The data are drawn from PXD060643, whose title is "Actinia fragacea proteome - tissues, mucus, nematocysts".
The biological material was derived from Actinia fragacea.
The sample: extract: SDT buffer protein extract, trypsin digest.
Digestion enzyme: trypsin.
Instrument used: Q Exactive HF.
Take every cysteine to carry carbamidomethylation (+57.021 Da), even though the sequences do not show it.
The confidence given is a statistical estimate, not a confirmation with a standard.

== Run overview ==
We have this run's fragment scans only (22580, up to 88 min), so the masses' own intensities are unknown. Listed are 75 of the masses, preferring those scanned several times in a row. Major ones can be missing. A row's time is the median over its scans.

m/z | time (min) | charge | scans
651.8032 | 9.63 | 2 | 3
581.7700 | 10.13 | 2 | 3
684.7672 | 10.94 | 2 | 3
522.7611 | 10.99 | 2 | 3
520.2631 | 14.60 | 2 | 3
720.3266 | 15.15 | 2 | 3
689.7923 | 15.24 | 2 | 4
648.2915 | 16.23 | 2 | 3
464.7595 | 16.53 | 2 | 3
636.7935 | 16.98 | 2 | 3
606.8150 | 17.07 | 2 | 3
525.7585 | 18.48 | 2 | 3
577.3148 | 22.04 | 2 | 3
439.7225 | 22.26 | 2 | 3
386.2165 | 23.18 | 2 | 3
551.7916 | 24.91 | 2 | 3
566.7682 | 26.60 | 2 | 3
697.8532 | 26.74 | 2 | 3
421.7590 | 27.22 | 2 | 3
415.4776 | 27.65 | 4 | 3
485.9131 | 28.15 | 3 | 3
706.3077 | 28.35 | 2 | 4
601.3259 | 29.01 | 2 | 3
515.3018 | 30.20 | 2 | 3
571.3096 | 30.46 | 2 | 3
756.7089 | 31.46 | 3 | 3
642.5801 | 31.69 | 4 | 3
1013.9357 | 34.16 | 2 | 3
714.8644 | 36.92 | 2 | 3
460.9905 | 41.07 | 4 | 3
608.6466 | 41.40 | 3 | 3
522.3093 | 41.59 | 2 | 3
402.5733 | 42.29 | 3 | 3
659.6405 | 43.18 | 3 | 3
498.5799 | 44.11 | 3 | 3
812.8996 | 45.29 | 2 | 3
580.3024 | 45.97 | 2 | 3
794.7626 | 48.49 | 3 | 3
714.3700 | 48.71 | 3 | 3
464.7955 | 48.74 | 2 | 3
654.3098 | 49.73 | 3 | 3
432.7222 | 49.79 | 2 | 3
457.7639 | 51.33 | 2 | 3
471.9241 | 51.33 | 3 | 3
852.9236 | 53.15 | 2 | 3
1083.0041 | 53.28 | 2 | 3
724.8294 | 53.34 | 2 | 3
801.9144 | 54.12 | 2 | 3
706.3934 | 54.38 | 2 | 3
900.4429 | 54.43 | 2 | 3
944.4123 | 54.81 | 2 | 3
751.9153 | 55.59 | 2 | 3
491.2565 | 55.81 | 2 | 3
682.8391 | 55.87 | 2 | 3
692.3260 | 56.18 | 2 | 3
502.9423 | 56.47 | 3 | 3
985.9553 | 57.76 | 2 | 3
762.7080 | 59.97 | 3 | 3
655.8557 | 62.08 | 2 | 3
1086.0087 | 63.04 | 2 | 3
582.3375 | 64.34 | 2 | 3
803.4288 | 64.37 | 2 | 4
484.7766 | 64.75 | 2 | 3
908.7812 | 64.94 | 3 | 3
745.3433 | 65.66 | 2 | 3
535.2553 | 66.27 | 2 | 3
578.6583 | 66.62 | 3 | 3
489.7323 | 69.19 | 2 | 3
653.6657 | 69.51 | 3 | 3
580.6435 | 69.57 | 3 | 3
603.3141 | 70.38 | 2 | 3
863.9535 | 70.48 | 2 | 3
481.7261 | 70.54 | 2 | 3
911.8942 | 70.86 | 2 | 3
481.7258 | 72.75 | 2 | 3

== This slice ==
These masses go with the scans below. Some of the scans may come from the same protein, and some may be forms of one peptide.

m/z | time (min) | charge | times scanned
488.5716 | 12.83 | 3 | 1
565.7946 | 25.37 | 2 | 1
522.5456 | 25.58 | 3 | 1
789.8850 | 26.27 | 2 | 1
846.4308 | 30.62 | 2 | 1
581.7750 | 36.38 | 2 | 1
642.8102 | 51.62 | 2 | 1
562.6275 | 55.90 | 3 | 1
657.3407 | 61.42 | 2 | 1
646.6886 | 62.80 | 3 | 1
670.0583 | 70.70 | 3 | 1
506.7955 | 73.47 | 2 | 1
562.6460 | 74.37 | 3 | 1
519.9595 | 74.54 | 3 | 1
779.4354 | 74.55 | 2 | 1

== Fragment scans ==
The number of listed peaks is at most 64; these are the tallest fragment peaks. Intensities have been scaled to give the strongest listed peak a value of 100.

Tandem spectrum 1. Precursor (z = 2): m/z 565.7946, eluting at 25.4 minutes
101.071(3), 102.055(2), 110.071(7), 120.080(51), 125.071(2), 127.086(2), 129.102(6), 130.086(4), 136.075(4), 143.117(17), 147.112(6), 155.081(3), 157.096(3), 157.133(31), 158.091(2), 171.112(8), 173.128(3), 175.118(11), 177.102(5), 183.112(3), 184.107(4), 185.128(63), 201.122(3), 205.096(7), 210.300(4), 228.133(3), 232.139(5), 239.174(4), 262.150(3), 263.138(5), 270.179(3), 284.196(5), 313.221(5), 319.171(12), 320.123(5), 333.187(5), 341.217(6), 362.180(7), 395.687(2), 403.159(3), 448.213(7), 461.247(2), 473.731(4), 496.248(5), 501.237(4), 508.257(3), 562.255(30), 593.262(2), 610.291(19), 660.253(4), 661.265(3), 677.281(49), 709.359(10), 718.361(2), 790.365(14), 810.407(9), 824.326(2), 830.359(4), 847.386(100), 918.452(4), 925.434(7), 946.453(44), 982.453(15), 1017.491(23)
Assignment: IAVGIDNESGR
Confidence: very strong
Source protein: DELTA-actitoxin-Afr1e (A0A515MEM9, Actinia fragacea)
Ion assignments: {"y1": 175.118, "y2": 232.139, "y3": 319.171, "y4": 448.213, "y5": 562.255, "y6": 677.281, "y7": 790.365, "y7^2+": 395.687, "y8": 847.386, "y9": 946.453, "y9^2+": 473.731, "y10": 1017.491, "b2": 185.128, "b3": 284.196, "b4": 341.217, "y1-NH3": 158.091, "y6-NH3": 660.253, "y8-NH3": 830.359, "a2": 157.133, "a4": 313.221, "int. VG-CO": 129.102, "int. AV-CO": 143.117, "int. VG": 157.096, "int. AV": 171.112, "int. AVG": 228.133, "int. VGI": 270.179, "E immonium": 102.055}

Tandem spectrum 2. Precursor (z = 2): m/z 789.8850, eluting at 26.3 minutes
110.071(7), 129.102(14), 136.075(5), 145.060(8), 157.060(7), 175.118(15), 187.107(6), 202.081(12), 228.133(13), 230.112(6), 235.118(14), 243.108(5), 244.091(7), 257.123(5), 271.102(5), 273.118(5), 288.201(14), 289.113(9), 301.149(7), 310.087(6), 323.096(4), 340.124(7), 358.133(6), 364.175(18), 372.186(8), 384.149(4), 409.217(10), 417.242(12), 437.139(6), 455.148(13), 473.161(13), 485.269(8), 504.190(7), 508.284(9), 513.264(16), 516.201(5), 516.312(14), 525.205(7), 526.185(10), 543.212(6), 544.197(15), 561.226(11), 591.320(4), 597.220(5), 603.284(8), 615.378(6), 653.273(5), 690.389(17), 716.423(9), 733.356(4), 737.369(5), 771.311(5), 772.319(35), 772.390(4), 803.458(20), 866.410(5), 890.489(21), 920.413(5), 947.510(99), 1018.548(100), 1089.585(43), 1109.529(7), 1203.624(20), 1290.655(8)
Assignment: SGGSSNAAGSSTVVELR
Confidence: strong
Source protein: Programmed cell death 6-interacting protein-like (LOC116298363, A0A6P8IB78, Actinia tenebrosa)
Ion assignments: {"y1": 175.118, "y2": 288.201, "y3": 417.242, "y4": 516.312, "y5": 615.378, "y6": 716.423, "y7": 803.458, "y8": 890.489, "y9": 947.510, "y10": 1018.548, "y11": 1089.585, "y12": 1203.624, "y13": 1290.655, "b2": 145.060, "b3": 202.081, "b4": 289.113, "b7": 561.226, "y16-H2O^2+": 737.369, "b4-H2O": 271.102, "b5-H2O": 358.133, "b6-NH3": 473.161, "b7-H2O": 543.212, "b7-NH3": 544.197, "int. NAA": 257.123, "int. SNA": 273.118}

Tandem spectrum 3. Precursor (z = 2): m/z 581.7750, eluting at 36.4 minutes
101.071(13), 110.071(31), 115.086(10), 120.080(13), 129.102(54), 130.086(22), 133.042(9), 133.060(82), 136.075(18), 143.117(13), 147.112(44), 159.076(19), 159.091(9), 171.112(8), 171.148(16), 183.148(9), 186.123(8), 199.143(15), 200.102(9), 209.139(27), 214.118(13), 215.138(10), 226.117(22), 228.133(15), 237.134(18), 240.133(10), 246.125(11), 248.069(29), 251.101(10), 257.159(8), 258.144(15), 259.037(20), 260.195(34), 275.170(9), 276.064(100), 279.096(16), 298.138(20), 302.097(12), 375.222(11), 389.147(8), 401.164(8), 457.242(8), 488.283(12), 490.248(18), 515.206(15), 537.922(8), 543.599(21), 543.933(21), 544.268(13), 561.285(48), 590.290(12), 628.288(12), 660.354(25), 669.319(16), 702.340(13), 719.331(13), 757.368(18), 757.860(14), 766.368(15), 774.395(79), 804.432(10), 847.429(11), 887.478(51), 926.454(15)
Assignment: DCINVADN(deam)IK
Confidence: very strong
Source protein: Neurogenic locus notch homolog protein 1-like isoform X1 (LOC116305499, A0A6P8IW82, Actinia tenebrosa)
Ion assignments: {"y1": 147.112, "y2": 260.195, "y3": 375.222, "y4": 490.248, "y5": 561.285, "y6": 660.354, "y7": 774.395, "y8": 887.478, "b2": 276.064, "b3": 389.147, "y1-H2O": 129.102, "y1-NH3": 130.086, "y7-NH3": 757.368, "a2": 248.069, "int. ADN(deam)": 302.097, "int. VADN(deam)": 401.164, "C(cam) immonium": 133.042}

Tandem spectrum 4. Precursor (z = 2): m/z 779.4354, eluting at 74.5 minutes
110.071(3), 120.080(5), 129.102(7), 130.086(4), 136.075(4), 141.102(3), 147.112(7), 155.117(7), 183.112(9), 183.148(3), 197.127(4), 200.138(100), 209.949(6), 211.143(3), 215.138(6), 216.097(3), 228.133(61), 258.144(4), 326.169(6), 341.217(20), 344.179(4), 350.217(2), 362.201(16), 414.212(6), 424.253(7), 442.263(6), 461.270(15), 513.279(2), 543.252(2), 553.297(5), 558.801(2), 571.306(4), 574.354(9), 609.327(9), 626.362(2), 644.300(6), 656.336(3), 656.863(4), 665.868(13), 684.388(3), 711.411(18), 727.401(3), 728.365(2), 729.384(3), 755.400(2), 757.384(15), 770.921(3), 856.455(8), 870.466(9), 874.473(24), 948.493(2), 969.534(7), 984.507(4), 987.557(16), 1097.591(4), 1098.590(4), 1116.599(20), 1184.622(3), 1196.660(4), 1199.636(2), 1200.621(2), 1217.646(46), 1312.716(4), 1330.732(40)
Assignment: NILTEIYHIVSQK
Confidence: very strong
Source protein: Ras-related protein Rab-11A (LOC116288178, A0A6P8H5U2, Actinia tenebrosa)
Ion assignments: {"y1": 147.112, "y3": 362.201, "y4": 461.270, "y5": 574.354, "y6": 711.411, "y7": 874.473, "y8": 987.557, "y9": 1116.599, "y9^2+": 558.801, "y10": 1217.646, "y10^2+": 609.327, "y11": 1330.732, "y11^2+": 665.868, "b2": 228.133, "b3": 341.217, "b4": 442.263, "b5": 571.306, "b6": 684.388, "b8": 984.507, "b9": 1097.591, "b10": 1196.660, "y1-H2O": 129.102, "y1-NH3": 130.086, "y2-NH3": 258.144, "y9-H2O": 1098.590, "y10-H2O": 1199.636, "y10-NH3": 1200.621, "y11-H2O": 1312.716, "y11-H2O^2+": 656.863, "b4-H2O": 424.253, "b5-H2O": 553.297, "a2": 200.138, "p-NH3^2+": 770.921, "int. LT-H2O": 197.127, "int. LT": 215.138, "int. SQ": 216.097, "int. LTE-H2O": 326.169, "int. LTE": 344.179, "int. HIV": 350.217, "int. IYH": 414.212, "int. YHIV": 513.279, "int. EIYH": 543.252, "H immonium": 110.071, "Y immonium": 136.075}

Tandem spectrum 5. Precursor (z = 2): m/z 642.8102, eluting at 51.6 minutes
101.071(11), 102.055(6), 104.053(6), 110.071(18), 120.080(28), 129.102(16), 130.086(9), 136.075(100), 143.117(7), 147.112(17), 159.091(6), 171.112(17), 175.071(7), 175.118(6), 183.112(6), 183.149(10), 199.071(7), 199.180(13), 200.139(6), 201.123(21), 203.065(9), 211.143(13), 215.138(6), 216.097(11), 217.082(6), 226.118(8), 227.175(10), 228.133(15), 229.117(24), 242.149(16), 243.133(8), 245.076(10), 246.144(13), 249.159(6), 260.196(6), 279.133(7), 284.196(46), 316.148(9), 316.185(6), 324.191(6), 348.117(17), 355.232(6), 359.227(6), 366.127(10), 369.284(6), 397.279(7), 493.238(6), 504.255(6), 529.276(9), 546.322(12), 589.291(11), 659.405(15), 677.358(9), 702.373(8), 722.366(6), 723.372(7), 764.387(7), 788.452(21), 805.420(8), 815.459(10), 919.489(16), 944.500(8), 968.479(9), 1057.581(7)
Assignment: DSYMELTANLK
Confidence: very strong
Source protein: Programmed cell death 6-interacting protein-like (LOC116298363, A0A6P8IB78, Actinia tenebrosa)
Ion assignments: {"y1": 147.112, "y2": 260.196, "y5": 546.322, "y6": 659.405, "y7": 788.452, "y8": 919.489, "b2": 203.065, "b3": 366.127, "y1-H2O": 129.102, "y1-NH3": 130.086, "b3-H2O": 348.117, "a2": 175.071, "E immonium": 102.055, "M immonium": 104.053, "Y immonium": 136.075}

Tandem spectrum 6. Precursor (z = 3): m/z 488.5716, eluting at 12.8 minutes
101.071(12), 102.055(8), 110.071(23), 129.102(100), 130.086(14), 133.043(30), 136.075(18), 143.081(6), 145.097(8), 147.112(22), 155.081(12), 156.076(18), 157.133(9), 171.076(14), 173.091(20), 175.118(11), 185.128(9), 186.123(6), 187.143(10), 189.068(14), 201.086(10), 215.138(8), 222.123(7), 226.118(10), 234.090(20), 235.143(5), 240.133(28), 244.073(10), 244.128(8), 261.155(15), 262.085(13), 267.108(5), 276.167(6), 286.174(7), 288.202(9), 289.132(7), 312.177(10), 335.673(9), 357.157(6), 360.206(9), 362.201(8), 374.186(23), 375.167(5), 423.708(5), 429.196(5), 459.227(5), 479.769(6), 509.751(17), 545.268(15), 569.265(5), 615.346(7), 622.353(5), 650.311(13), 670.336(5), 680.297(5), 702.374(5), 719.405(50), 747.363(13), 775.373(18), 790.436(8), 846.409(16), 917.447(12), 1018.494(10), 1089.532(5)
Assignment: CTLATAACKPENK
Confidence: very strong
Source protein: Neurogenic locus notch homolog protein 1-like isoform X1 (LOC116305499, A0A6P8IW82, Actinia tenebrosa)
Ion assignments: {"y1": 147.112, "y2": 261.155, "y4^2+": 244.128, "y5": 615.346, "y6": 775.373, "y7": 846.409, "y7^2+": 423.708, "y8": 917.447, "y8^2+": 459.227, "y9": 1018.494, "y9^2+": 509.751, "y10": 1089.532, "y10^2+": 545.268, "b2": 262.085, "b3": 375.167, "y1-H2O": 129.102, "y1-NH3": 130.086, "b2-H2O": 244.073, "b3-H2O": 357.157, "a1": 133.043, "a2": 234.090, "int. TLA": 286.174, "E immonium": 102.055}

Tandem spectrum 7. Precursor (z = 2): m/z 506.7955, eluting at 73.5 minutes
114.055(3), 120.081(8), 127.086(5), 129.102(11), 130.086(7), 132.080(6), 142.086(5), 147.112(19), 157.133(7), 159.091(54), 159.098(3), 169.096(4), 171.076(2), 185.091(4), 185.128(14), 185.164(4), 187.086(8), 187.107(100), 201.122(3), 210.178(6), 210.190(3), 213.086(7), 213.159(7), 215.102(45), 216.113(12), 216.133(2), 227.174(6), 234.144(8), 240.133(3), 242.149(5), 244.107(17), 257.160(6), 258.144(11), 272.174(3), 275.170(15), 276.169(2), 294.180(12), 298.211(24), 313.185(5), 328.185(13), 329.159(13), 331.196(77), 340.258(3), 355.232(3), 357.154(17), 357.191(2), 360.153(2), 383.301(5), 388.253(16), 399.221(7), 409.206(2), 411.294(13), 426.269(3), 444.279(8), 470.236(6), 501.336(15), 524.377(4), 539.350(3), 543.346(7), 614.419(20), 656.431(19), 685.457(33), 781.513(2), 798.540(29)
Assignment: (ac)-AGWIVIPSK
Confidence: very strong
Source protein: Programmed cell death 6-interacting protein-like (LOC116298363, A0A6P8IB78, Actinia tenebrosa)
Ion assignments: {"y1": 147.112, "y2": 234.144, "y3": 331.196, "y4": 444.279, "y5": 543.346, "y5^2+": 272.174, "y6": 656.431, "b1": 114.055, "b2": 171.076, "b3": 357.154, "b4": 470.236, "y1-H2O": 129.102, "y1-NH3": 130.086, "y2-H2O": 216.133, "y3-H2O": 313.185, "y4-H2O": 426.269, "a3": 329.159, "int. GWI": 357.191, "W immonium": 159.091}
Probably mixed in: DVLALLLQK [z=2] - b2 215.102, y2 275.170, b3 328.185, y3 388.253, b4 399.221, y4 501.336, y5 614.419, y6 685.457, y7 798.540

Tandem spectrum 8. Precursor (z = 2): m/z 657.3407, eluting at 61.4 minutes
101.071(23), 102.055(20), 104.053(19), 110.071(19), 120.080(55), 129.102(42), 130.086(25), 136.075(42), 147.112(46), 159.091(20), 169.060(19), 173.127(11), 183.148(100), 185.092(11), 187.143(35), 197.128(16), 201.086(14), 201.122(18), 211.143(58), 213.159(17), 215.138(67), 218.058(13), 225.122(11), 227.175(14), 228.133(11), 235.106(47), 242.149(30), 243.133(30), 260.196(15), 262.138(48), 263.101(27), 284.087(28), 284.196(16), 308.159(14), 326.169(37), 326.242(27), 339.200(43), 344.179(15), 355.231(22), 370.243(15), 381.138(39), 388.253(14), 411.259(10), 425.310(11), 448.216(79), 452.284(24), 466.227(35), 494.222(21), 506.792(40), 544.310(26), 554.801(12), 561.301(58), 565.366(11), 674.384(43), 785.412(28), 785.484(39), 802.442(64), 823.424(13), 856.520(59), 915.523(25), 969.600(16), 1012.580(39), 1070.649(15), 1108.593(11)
Assignment: EGDPIQIIWDK
Confidence: very strong
Source protein: Neurogenic locus notch homolog protein 1-like isoform X1 (LOC116305499, A0A6P8IW82, Actinia tenebrosa)
Ion assignments: {"y1": 147.112, "y2": 262.138, "y3": 448.216, "y4": 561.301, "y5": 674.384, "y6": 802.442, "y7": 915.523, "y8": 1012.580, "y8^2+": 506.792, "y1-H2O": 129.102, "y1-NH3": 130.086, "y6-NH3": 785.412, "b2-H2O": 169.060, "b3-H2O": 284.087, "b4-H2O": 381.138, "b5-H2O": 494.222, "a1": 102.055, "int. DPI": 326.169, "int. PIQ": 339.200, "int. IQI": 355.231, "int. PIQI": 452.284, "int. PIQII": 565.366, "Q immonium": 101.071, "W immonium": 159.091}

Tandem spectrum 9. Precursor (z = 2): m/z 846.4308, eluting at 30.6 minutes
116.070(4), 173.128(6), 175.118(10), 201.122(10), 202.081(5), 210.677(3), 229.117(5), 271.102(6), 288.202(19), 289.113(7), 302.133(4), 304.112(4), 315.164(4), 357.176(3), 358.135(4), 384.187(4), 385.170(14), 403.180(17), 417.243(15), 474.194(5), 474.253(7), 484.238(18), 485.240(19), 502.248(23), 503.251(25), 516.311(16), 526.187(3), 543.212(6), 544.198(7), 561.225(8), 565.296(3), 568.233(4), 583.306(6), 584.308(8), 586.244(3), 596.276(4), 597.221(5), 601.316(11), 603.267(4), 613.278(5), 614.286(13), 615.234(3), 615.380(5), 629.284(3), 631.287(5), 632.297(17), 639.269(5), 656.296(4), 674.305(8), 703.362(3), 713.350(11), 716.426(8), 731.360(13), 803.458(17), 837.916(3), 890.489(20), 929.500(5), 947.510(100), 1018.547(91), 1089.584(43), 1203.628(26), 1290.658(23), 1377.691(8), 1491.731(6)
Compared with scan 2, this peptide measures about 113.09 Da heavier. The peaks in common include that scan's y6, y7, y8, y9, y10, y11, y12 and y13. Moved by the same mass: scan 2's b3 to 315.164 (b4 here), b7 to 674.305 (b8 here).
Assignment: ISGGSSNAAGSSTVVELR
Confidence: very strong
Source protein: Programmed cell death 6-interacting protein-like (LOC116298363, A0A6P8IB78, Actinia tenebrosa)
Ion assignments: {"y1": 175.118, "y2": 288.202, "y3": 417.243, "y4": 516.311, "y5": 615.380, "y6": 716.426, "y7": 803.458, "y8": 890.489, "y9": 947.510, "y10": 1018.547, "y11": 1089.584, "y12": 1203.628, "y13": 1290.658, "y14": 1377.691, "y16": 1491.731, "b2": 201.122, "b4": 315.164, "b7": 603.267, "b8": 674.305, "y9-H2O": 929.500, "b5-H2O": 384.187, "b7-NH3": 586.244, "b8-H2O": 656.296, "a2": 173.128, "p-NH3^2+": 837.916, "int. SN": 202.081, "int. VE": 229.117, "int. SSN-H2O": 271.102, "int. SSN": 289.113}

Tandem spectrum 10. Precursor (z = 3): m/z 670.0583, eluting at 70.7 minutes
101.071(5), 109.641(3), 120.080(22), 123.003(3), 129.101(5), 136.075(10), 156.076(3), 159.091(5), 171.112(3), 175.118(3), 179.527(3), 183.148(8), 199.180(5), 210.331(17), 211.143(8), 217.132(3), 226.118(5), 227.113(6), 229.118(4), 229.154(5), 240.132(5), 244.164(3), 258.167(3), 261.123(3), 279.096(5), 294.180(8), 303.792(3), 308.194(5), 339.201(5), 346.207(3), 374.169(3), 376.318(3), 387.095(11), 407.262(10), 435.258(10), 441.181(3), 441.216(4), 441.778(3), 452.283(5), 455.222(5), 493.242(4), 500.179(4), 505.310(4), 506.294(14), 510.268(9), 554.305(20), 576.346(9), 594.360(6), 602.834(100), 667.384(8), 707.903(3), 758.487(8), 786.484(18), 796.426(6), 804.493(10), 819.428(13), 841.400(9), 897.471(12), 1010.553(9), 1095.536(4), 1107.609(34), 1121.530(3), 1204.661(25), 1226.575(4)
Assignment: QPLLAAPLPPLTEIIHER
Confidence: very strong
Source protein: Isoleucine--tRNA ligase, cytoplasmic (LOC116286646, A0A6P8GZZ4, Actinia tenebrosa)
Ion assignments: {"y1": 175.118, "y3": 441.216, "y4": 554.305, "y5": 667.384, "y6": 796.426, "y7": 897.471, "y8": 1010.553, "y9": 1107.609, "y10": 1204.661, "y10^2+": 602.834, "y12^2+": 707.903, "b2": 226.118, "b3": 339.201, "b4": 452.283, "b6": 594.360, "b8": 804.493, "b4-NH3": 435.258, "b5-H2O": 505.310, "b5-NH3": 506.294, "b6-H2O": 576.346, "b8-H2O": 786.484, "a1": 101.071, "int. PL-CO": 183.148, "int. PL": 211.143, "int. AAP": 240.132, "int. PLP": 308.194}

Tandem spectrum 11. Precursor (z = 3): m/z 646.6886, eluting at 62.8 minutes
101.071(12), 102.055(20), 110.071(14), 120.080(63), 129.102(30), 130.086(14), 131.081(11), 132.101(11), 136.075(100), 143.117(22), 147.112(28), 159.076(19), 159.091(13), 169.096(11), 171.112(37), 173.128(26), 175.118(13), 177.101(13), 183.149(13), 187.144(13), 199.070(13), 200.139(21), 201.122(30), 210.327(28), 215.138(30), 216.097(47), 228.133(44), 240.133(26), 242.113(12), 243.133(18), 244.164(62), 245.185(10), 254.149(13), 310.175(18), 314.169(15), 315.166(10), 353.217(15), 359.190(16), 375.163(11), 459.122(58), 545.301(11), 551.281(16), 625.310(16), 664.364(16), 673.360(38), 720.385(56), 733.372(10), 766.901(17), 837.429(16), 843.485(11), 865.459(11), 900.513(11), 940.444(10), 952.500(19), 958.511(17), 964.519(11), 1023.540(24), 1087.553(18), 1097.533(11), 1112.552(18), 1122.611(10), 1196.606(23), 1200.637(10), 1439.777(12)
Assignment: ASLNLPAAIEDLSGDKVPK
Confidence: strong
Source protein: Programmed cell death 6-interacting protein-like (LOC116298363, A0A6P8IB78, Actinia tenebrosa)
Ion assignments: {"y1": 147.112, "y2": 244.164, "y8": 843.485, "y9": 958.511, "y10": 1087.553, "y11": 1200.637, "y14": 1439.777, "y14^2+": 720.385, "b2": 159.076, "y1-H2O": 129.102, "y1-NH3": 130.086, "b3-H2O": 254.149, "a2": 131.081, "E immonium": 102.055}

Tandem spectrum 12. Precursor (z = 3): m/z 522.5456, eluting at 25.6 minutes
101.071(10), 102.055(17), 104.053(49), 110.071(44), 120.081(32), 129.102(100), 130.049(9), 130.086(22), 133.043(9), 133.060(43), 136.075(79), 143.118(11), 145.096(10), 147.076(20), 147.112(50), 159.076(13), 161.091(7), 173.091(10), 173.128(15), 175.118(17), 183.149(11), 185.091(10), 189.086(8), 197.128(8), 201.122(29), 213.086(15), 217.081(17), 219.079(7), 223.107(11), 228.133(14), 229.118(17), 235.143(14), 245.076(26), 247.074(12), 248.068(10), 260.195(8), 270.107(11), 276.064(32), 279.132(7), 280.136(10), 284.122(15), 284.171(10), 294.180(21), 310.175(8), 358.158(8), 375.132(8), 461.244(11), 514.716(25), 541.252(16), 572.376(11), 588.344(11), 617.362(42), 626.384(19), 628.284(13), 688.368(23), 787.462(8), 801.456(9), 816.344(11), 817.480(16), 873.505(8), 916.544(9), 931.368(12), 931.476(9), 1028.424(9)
Assignment: DCVYPDGMSPCHK
Confidence: very strong
Source protein: Neurogenic locus notch homolog protein 1-like isoform X1 (LOC116305499, A0A6P8IW82, Actinia tenebrosa)
Ion assignments: {"y1": 147.112, "y2": 284.171, "y4": 541.252, "y5": 628.284, "y7": 816.344, "y8": 931.368, "y9": 1028.424, "y9^2+": 514.716, "b2": 276.064, "b3": 375.132, "y1-H2O": 129.102, "y1-NH3": 130.086, "a2": 248.068, "int. PDG": 270.107, "M immonium": 104.053, "H immonium": 110.071, "C(cam) immonium": 133.043, "Y immonium": 136.075}

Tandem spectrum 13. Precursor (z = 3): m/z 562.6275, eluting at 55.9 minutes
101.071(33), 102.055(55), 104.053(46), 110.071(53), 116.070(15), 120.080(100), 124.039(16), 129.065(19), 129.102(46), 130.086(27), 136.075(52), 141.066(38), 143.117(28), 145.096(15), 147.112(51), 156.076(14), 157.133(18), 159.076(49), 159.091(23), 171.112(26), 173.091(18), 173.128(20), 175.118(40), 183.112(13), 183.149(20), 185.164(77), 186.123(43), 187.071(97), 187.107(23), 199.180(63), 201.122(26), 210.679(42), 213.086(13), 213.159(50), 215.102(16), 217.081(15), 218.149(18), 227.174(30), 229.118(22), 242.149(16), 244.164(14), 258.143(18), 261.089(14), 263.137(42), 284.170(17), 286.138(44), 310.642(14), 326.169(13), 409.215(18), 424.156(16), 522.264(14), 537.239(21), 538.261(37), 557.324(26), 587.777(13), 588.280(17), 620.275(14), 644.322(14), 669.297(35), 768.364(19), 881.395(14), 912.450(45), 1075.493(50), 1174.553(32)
Assignment: GEVIIVDTNQWFHK
Confidence: very strong
Source protein: Bifunctional arginine demethylase and lysyl-hydroxylase JMJD6-like (LOC116305975, A0A6P8J138, Actinia tenebrosa)
Ion assignments: {"y1": 147.112, "y2": 284.170, "y8": 1075.493, "y9": 1174.553, "y9^2+": 587.777, "y10^2+": 644.322, "b2": 187.071, "b3": 286.138, "y1-H2O": 129.102, "y1-NH3": 130.086, "a2": 159.076, "a3": 258.143, "Q immonium": 101.071, "E immonium": 102.055, "H immonium": 110.071, "F immonium": 120.080, "W immonium": 159.091, "y9^2+ iso1": 588.280}

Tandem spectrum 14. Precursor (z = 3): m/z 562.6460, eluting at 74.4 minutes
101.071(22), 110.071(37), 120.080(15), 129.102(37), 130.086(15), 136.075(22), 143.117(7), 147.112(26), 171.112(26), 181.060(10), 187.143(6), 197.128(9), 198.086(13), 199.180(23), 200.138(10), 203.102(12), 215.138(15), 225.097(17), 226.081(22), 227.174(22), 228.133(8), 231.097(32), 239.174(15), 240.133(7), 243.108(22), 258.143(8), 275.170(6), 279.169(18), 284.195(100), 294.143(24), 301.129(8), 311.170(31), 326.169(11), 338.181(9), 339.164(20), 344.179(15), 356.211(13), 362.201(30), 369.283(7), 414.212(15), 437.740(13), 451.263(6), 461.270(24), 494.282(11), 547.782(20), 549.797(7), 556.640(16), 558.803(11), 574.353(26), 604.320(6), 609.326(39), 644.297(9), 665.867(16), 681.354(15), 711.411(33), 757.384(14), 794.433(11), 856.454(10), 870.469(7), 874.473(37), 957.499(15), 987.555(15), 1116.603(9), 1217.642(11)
Compared with scan 4, the neutral mass is about 128.06 Da heavier. Shared peaks include that scan's y6, y7, y8, y9, y9^2+, y10, y10^2+ and y11^2+.
Assignment: QNILTEIYHIVSQK
Confidence: very strong
Source protein: Ras-related protein Rab-11A (LOC116288178, A0A6P8H5U2, Actinia tenebrosa)
Ion assignments: {"y1": 147.112, "y2": 275.170, "y3": 362.201, "y4": 461.270, "y5": 574.353, "y6": 711.411, "y6^2+": 356.211, "y7": 874.473, "y7^2+": 437.740, "y8": 987.555, "y8^2+": 494.282, "y9": 1116.603, "y9^2+": 558.803, "y10": 1217.642, "y10^2+": 609.326, "y11^2+": 665.867, "b2": 243.108, "y1-H2O": 129.102, "y1-NH3": 130.086, "y2-NH3": 258.143, "y5-NH3^2+": 279.169, "y9-H2O^2+": 549.797, "b2-H2O": 225.097, "b2-NH3": 226.081, "b3-H2O": 338.181, "b3-NH3": 339.164, "b4-H2O": 451.263, "b6-H2O": 681.354, "b7-H2O": 794.433, "b8-H2O": 957.499, "b9-H2O^2+": 547.782, "b10-H2O^2+": 604.320, "a1": 101.071, "p-H2O^3+": 556.640, "int. LT-CO": 187.143, "int. LT-H2O": 197.128, "int. IL-CO": 199.180, "int. NI-CO": 200.138, "int. TE-CO": 203.102, "int. LT": 215.138, "int. IL": 227.174, "int. NI": 228.133, "int. TE": 231.097, "int. YH": 301.129, "int. LTE-H2O": 326.169, "int. LTE": 344.179, "int. IYH": 414.212, "H immonium": 110.071, "Y immonium": 136.075}

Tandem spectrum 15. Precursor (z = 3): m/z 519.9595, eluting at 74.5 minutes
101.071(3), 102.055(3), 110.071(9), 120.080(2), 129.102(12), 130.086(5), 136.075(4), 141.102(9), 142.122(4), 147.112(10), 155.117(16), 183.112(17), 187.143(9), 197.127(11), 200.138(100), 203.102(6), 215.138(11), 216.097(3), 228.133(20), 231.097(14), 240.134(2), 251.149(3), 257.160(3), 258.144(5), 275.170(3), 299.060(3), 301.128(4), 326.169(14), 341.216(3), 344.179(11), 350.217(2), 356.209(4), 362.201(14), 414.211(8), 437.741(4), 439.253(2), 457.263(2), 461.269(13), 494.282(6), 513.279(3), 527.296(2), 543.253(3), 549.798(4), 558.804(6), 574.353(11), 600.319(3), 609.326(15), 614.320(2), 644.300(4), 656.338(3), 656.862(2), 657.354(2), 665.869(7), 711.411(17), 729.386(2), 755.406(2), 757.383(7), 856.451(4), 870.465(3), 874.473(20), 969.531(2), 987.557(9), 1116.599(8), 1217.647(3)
Same neutral mass as scan 4, in a different charge state and at about the same time. Recurring here: scan 4's y6, y7, y8, y9, y9^2+, y10, y10^2+ and y11^2+.
Assignment: NILTEIYHIVSQK
Confidence: very strong
Source protein: Ras-related protein Rab-11A (LOC116288178, A0A6P8H5U2, Actinia tenebrosa)
Ion assignments: {"y1": 147.112, "y2": 275.170, "y3": 362.201, "y4": 461.269, "y5": 574.353, "y6": 711.411, "y6^2+": 356.209, "y7": 874.473, "y7^2+": 437.741, "y8": 987.557, "y8^2+": 494.282, "y9": 1116.599, "y9^2+": 558.804, "y10": 1217.647, "y10^2+": 609.326, "y11^2+": 665.869, "b2": 228.133, "b3": 341.216, "y1-H2O": 129.102, "y1-NH3": 130.086, "y2-H2O": 257.160, "y2-NH3": 258.144, "y9-H2O^2+": 549.798, "y10-H2O^2+": 600.319, "y11-H2O^2+": 656.862, "y11-NH3^2+": 657.354, "a2": 200.138, "int. LT-CO": 187.143, "int. LT-H2O": 197.127, "int. TE-CO": 203.102, "int. LT": 215.138, "int. SQ": 216.097, "int. TE": 231.097, "int. HI": 251.149, "int. YH": 301.128, "int. LTE-H2O": 326.169, "int. LTE": 344.179, "int. HIV": 350.217, "int. IYH": 414.211, "int. ILTE": 457.263, "int. YHIV": 513.279, "int. IYHI": 527.296, "int. EIYH": 543.253, "Q immonium": 101.071, "E immonium": 102.055, "H immonium": 110.071, "Y immonium": 136.075}

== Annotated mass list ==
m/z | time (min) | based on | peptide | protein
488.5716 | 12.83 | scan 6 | CTLATAACKPENK | Neurogenic locus notch homolog protein 1-like isoform X1 (A0A6P8IW82)
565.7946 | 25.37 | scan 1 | IAVGIDNESGR | DELTA-actitoxin-Afr1e (A0A515MEM9)
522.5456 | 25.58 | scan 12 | DCVYPDGMSPCHK | Neurogenic locus notch homolog protein 1-like isoform X1 (A0A6P8IW82)
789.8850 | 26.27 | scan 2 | SGGSSNAAGSSTVVELR | Programmed cell death 6-interacting protein-like (A0A6P8IB78)
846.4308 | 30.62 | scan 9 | ISGGSSNAAGSSTVVELR | Programmed cell death 6-interacting protein-like (A0A6P8IB78)
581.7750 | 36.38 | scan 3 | DCINVADN(deam)IK | Neurogenic locus notch homolog protein 1-like isoform X1 (A0A6P8IW82)
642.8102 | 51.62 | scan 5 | DSYMELTANLK | Programmed cell death 6-interacting protein-like (A0A6P8IB78)
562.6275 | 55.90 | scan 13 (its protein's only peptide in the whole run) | GEVIIVDTNQWFHK | Bifunctional arginine demethylase and lysyl-hydroxylase JMJD6-like (A0A6P8J138) (rests on one peptide)
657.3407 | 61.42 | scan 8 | EGDPIQIIWDK | Neurogenic locus notch homolog protein 1-like isoform X1 (A0A6P8IW82)
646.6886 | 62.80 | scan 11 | ASLNLPAAIEDLSGDKVPK | Programmed cell death 6-interacting protein-like (A0A6P8IB78)
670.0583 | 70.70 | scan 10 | QPLLAAPLPPLTEIIHER | Isoleucine--tRNA ligase, cytoplasmic (A0A6P8GZZ4)
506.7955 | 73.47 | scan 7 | (ac)-AGWIVIPSK | Programmed cell death 6-interacting protein-like (A0A6P8IB78)
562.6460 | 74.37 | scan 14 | QNILTEIYHIVSQK | Ras-related protein Rab-11A (A0A6P8H5U2)
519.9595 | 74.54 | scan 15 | NILTEIYHIVSQK | Ras-related protein Rab-11A (A0A6P8H5U2)
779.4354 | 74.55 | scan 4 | NILTEIYHIVSQK | Ras-related protein Rab-11A (A0A6P8H5U2)

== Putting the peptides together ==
- Scans 2, 5, 7, 9 and 11: 5 peptides of Programmed cell death 6-interacting protein-like (LOC116298363, A0A6P8IB78, Actinia tenebrosa). These scans cover residues 2-10, 397-415, 537-554 and 663-673 of its 831 residues.
- Scans 3, 6, 8 and 12: 4 peptides of Neurogenic locus notch homolog protein 1-like isoform X1 (LOC116305499, A0A6P8IW82, Actinia tenebrosa). These scans cover residues 239-249, 932-944, 1809-1818 and 2114-2126 of its 2347 residues.
- Scans 4, 14 and 15: 2 peptides of Ras-related protein Rab-11A (LOC116288178, A0A6P8H5U2, Actinia tenebrosa). These scans cover residues 166-179 of its 218 residues.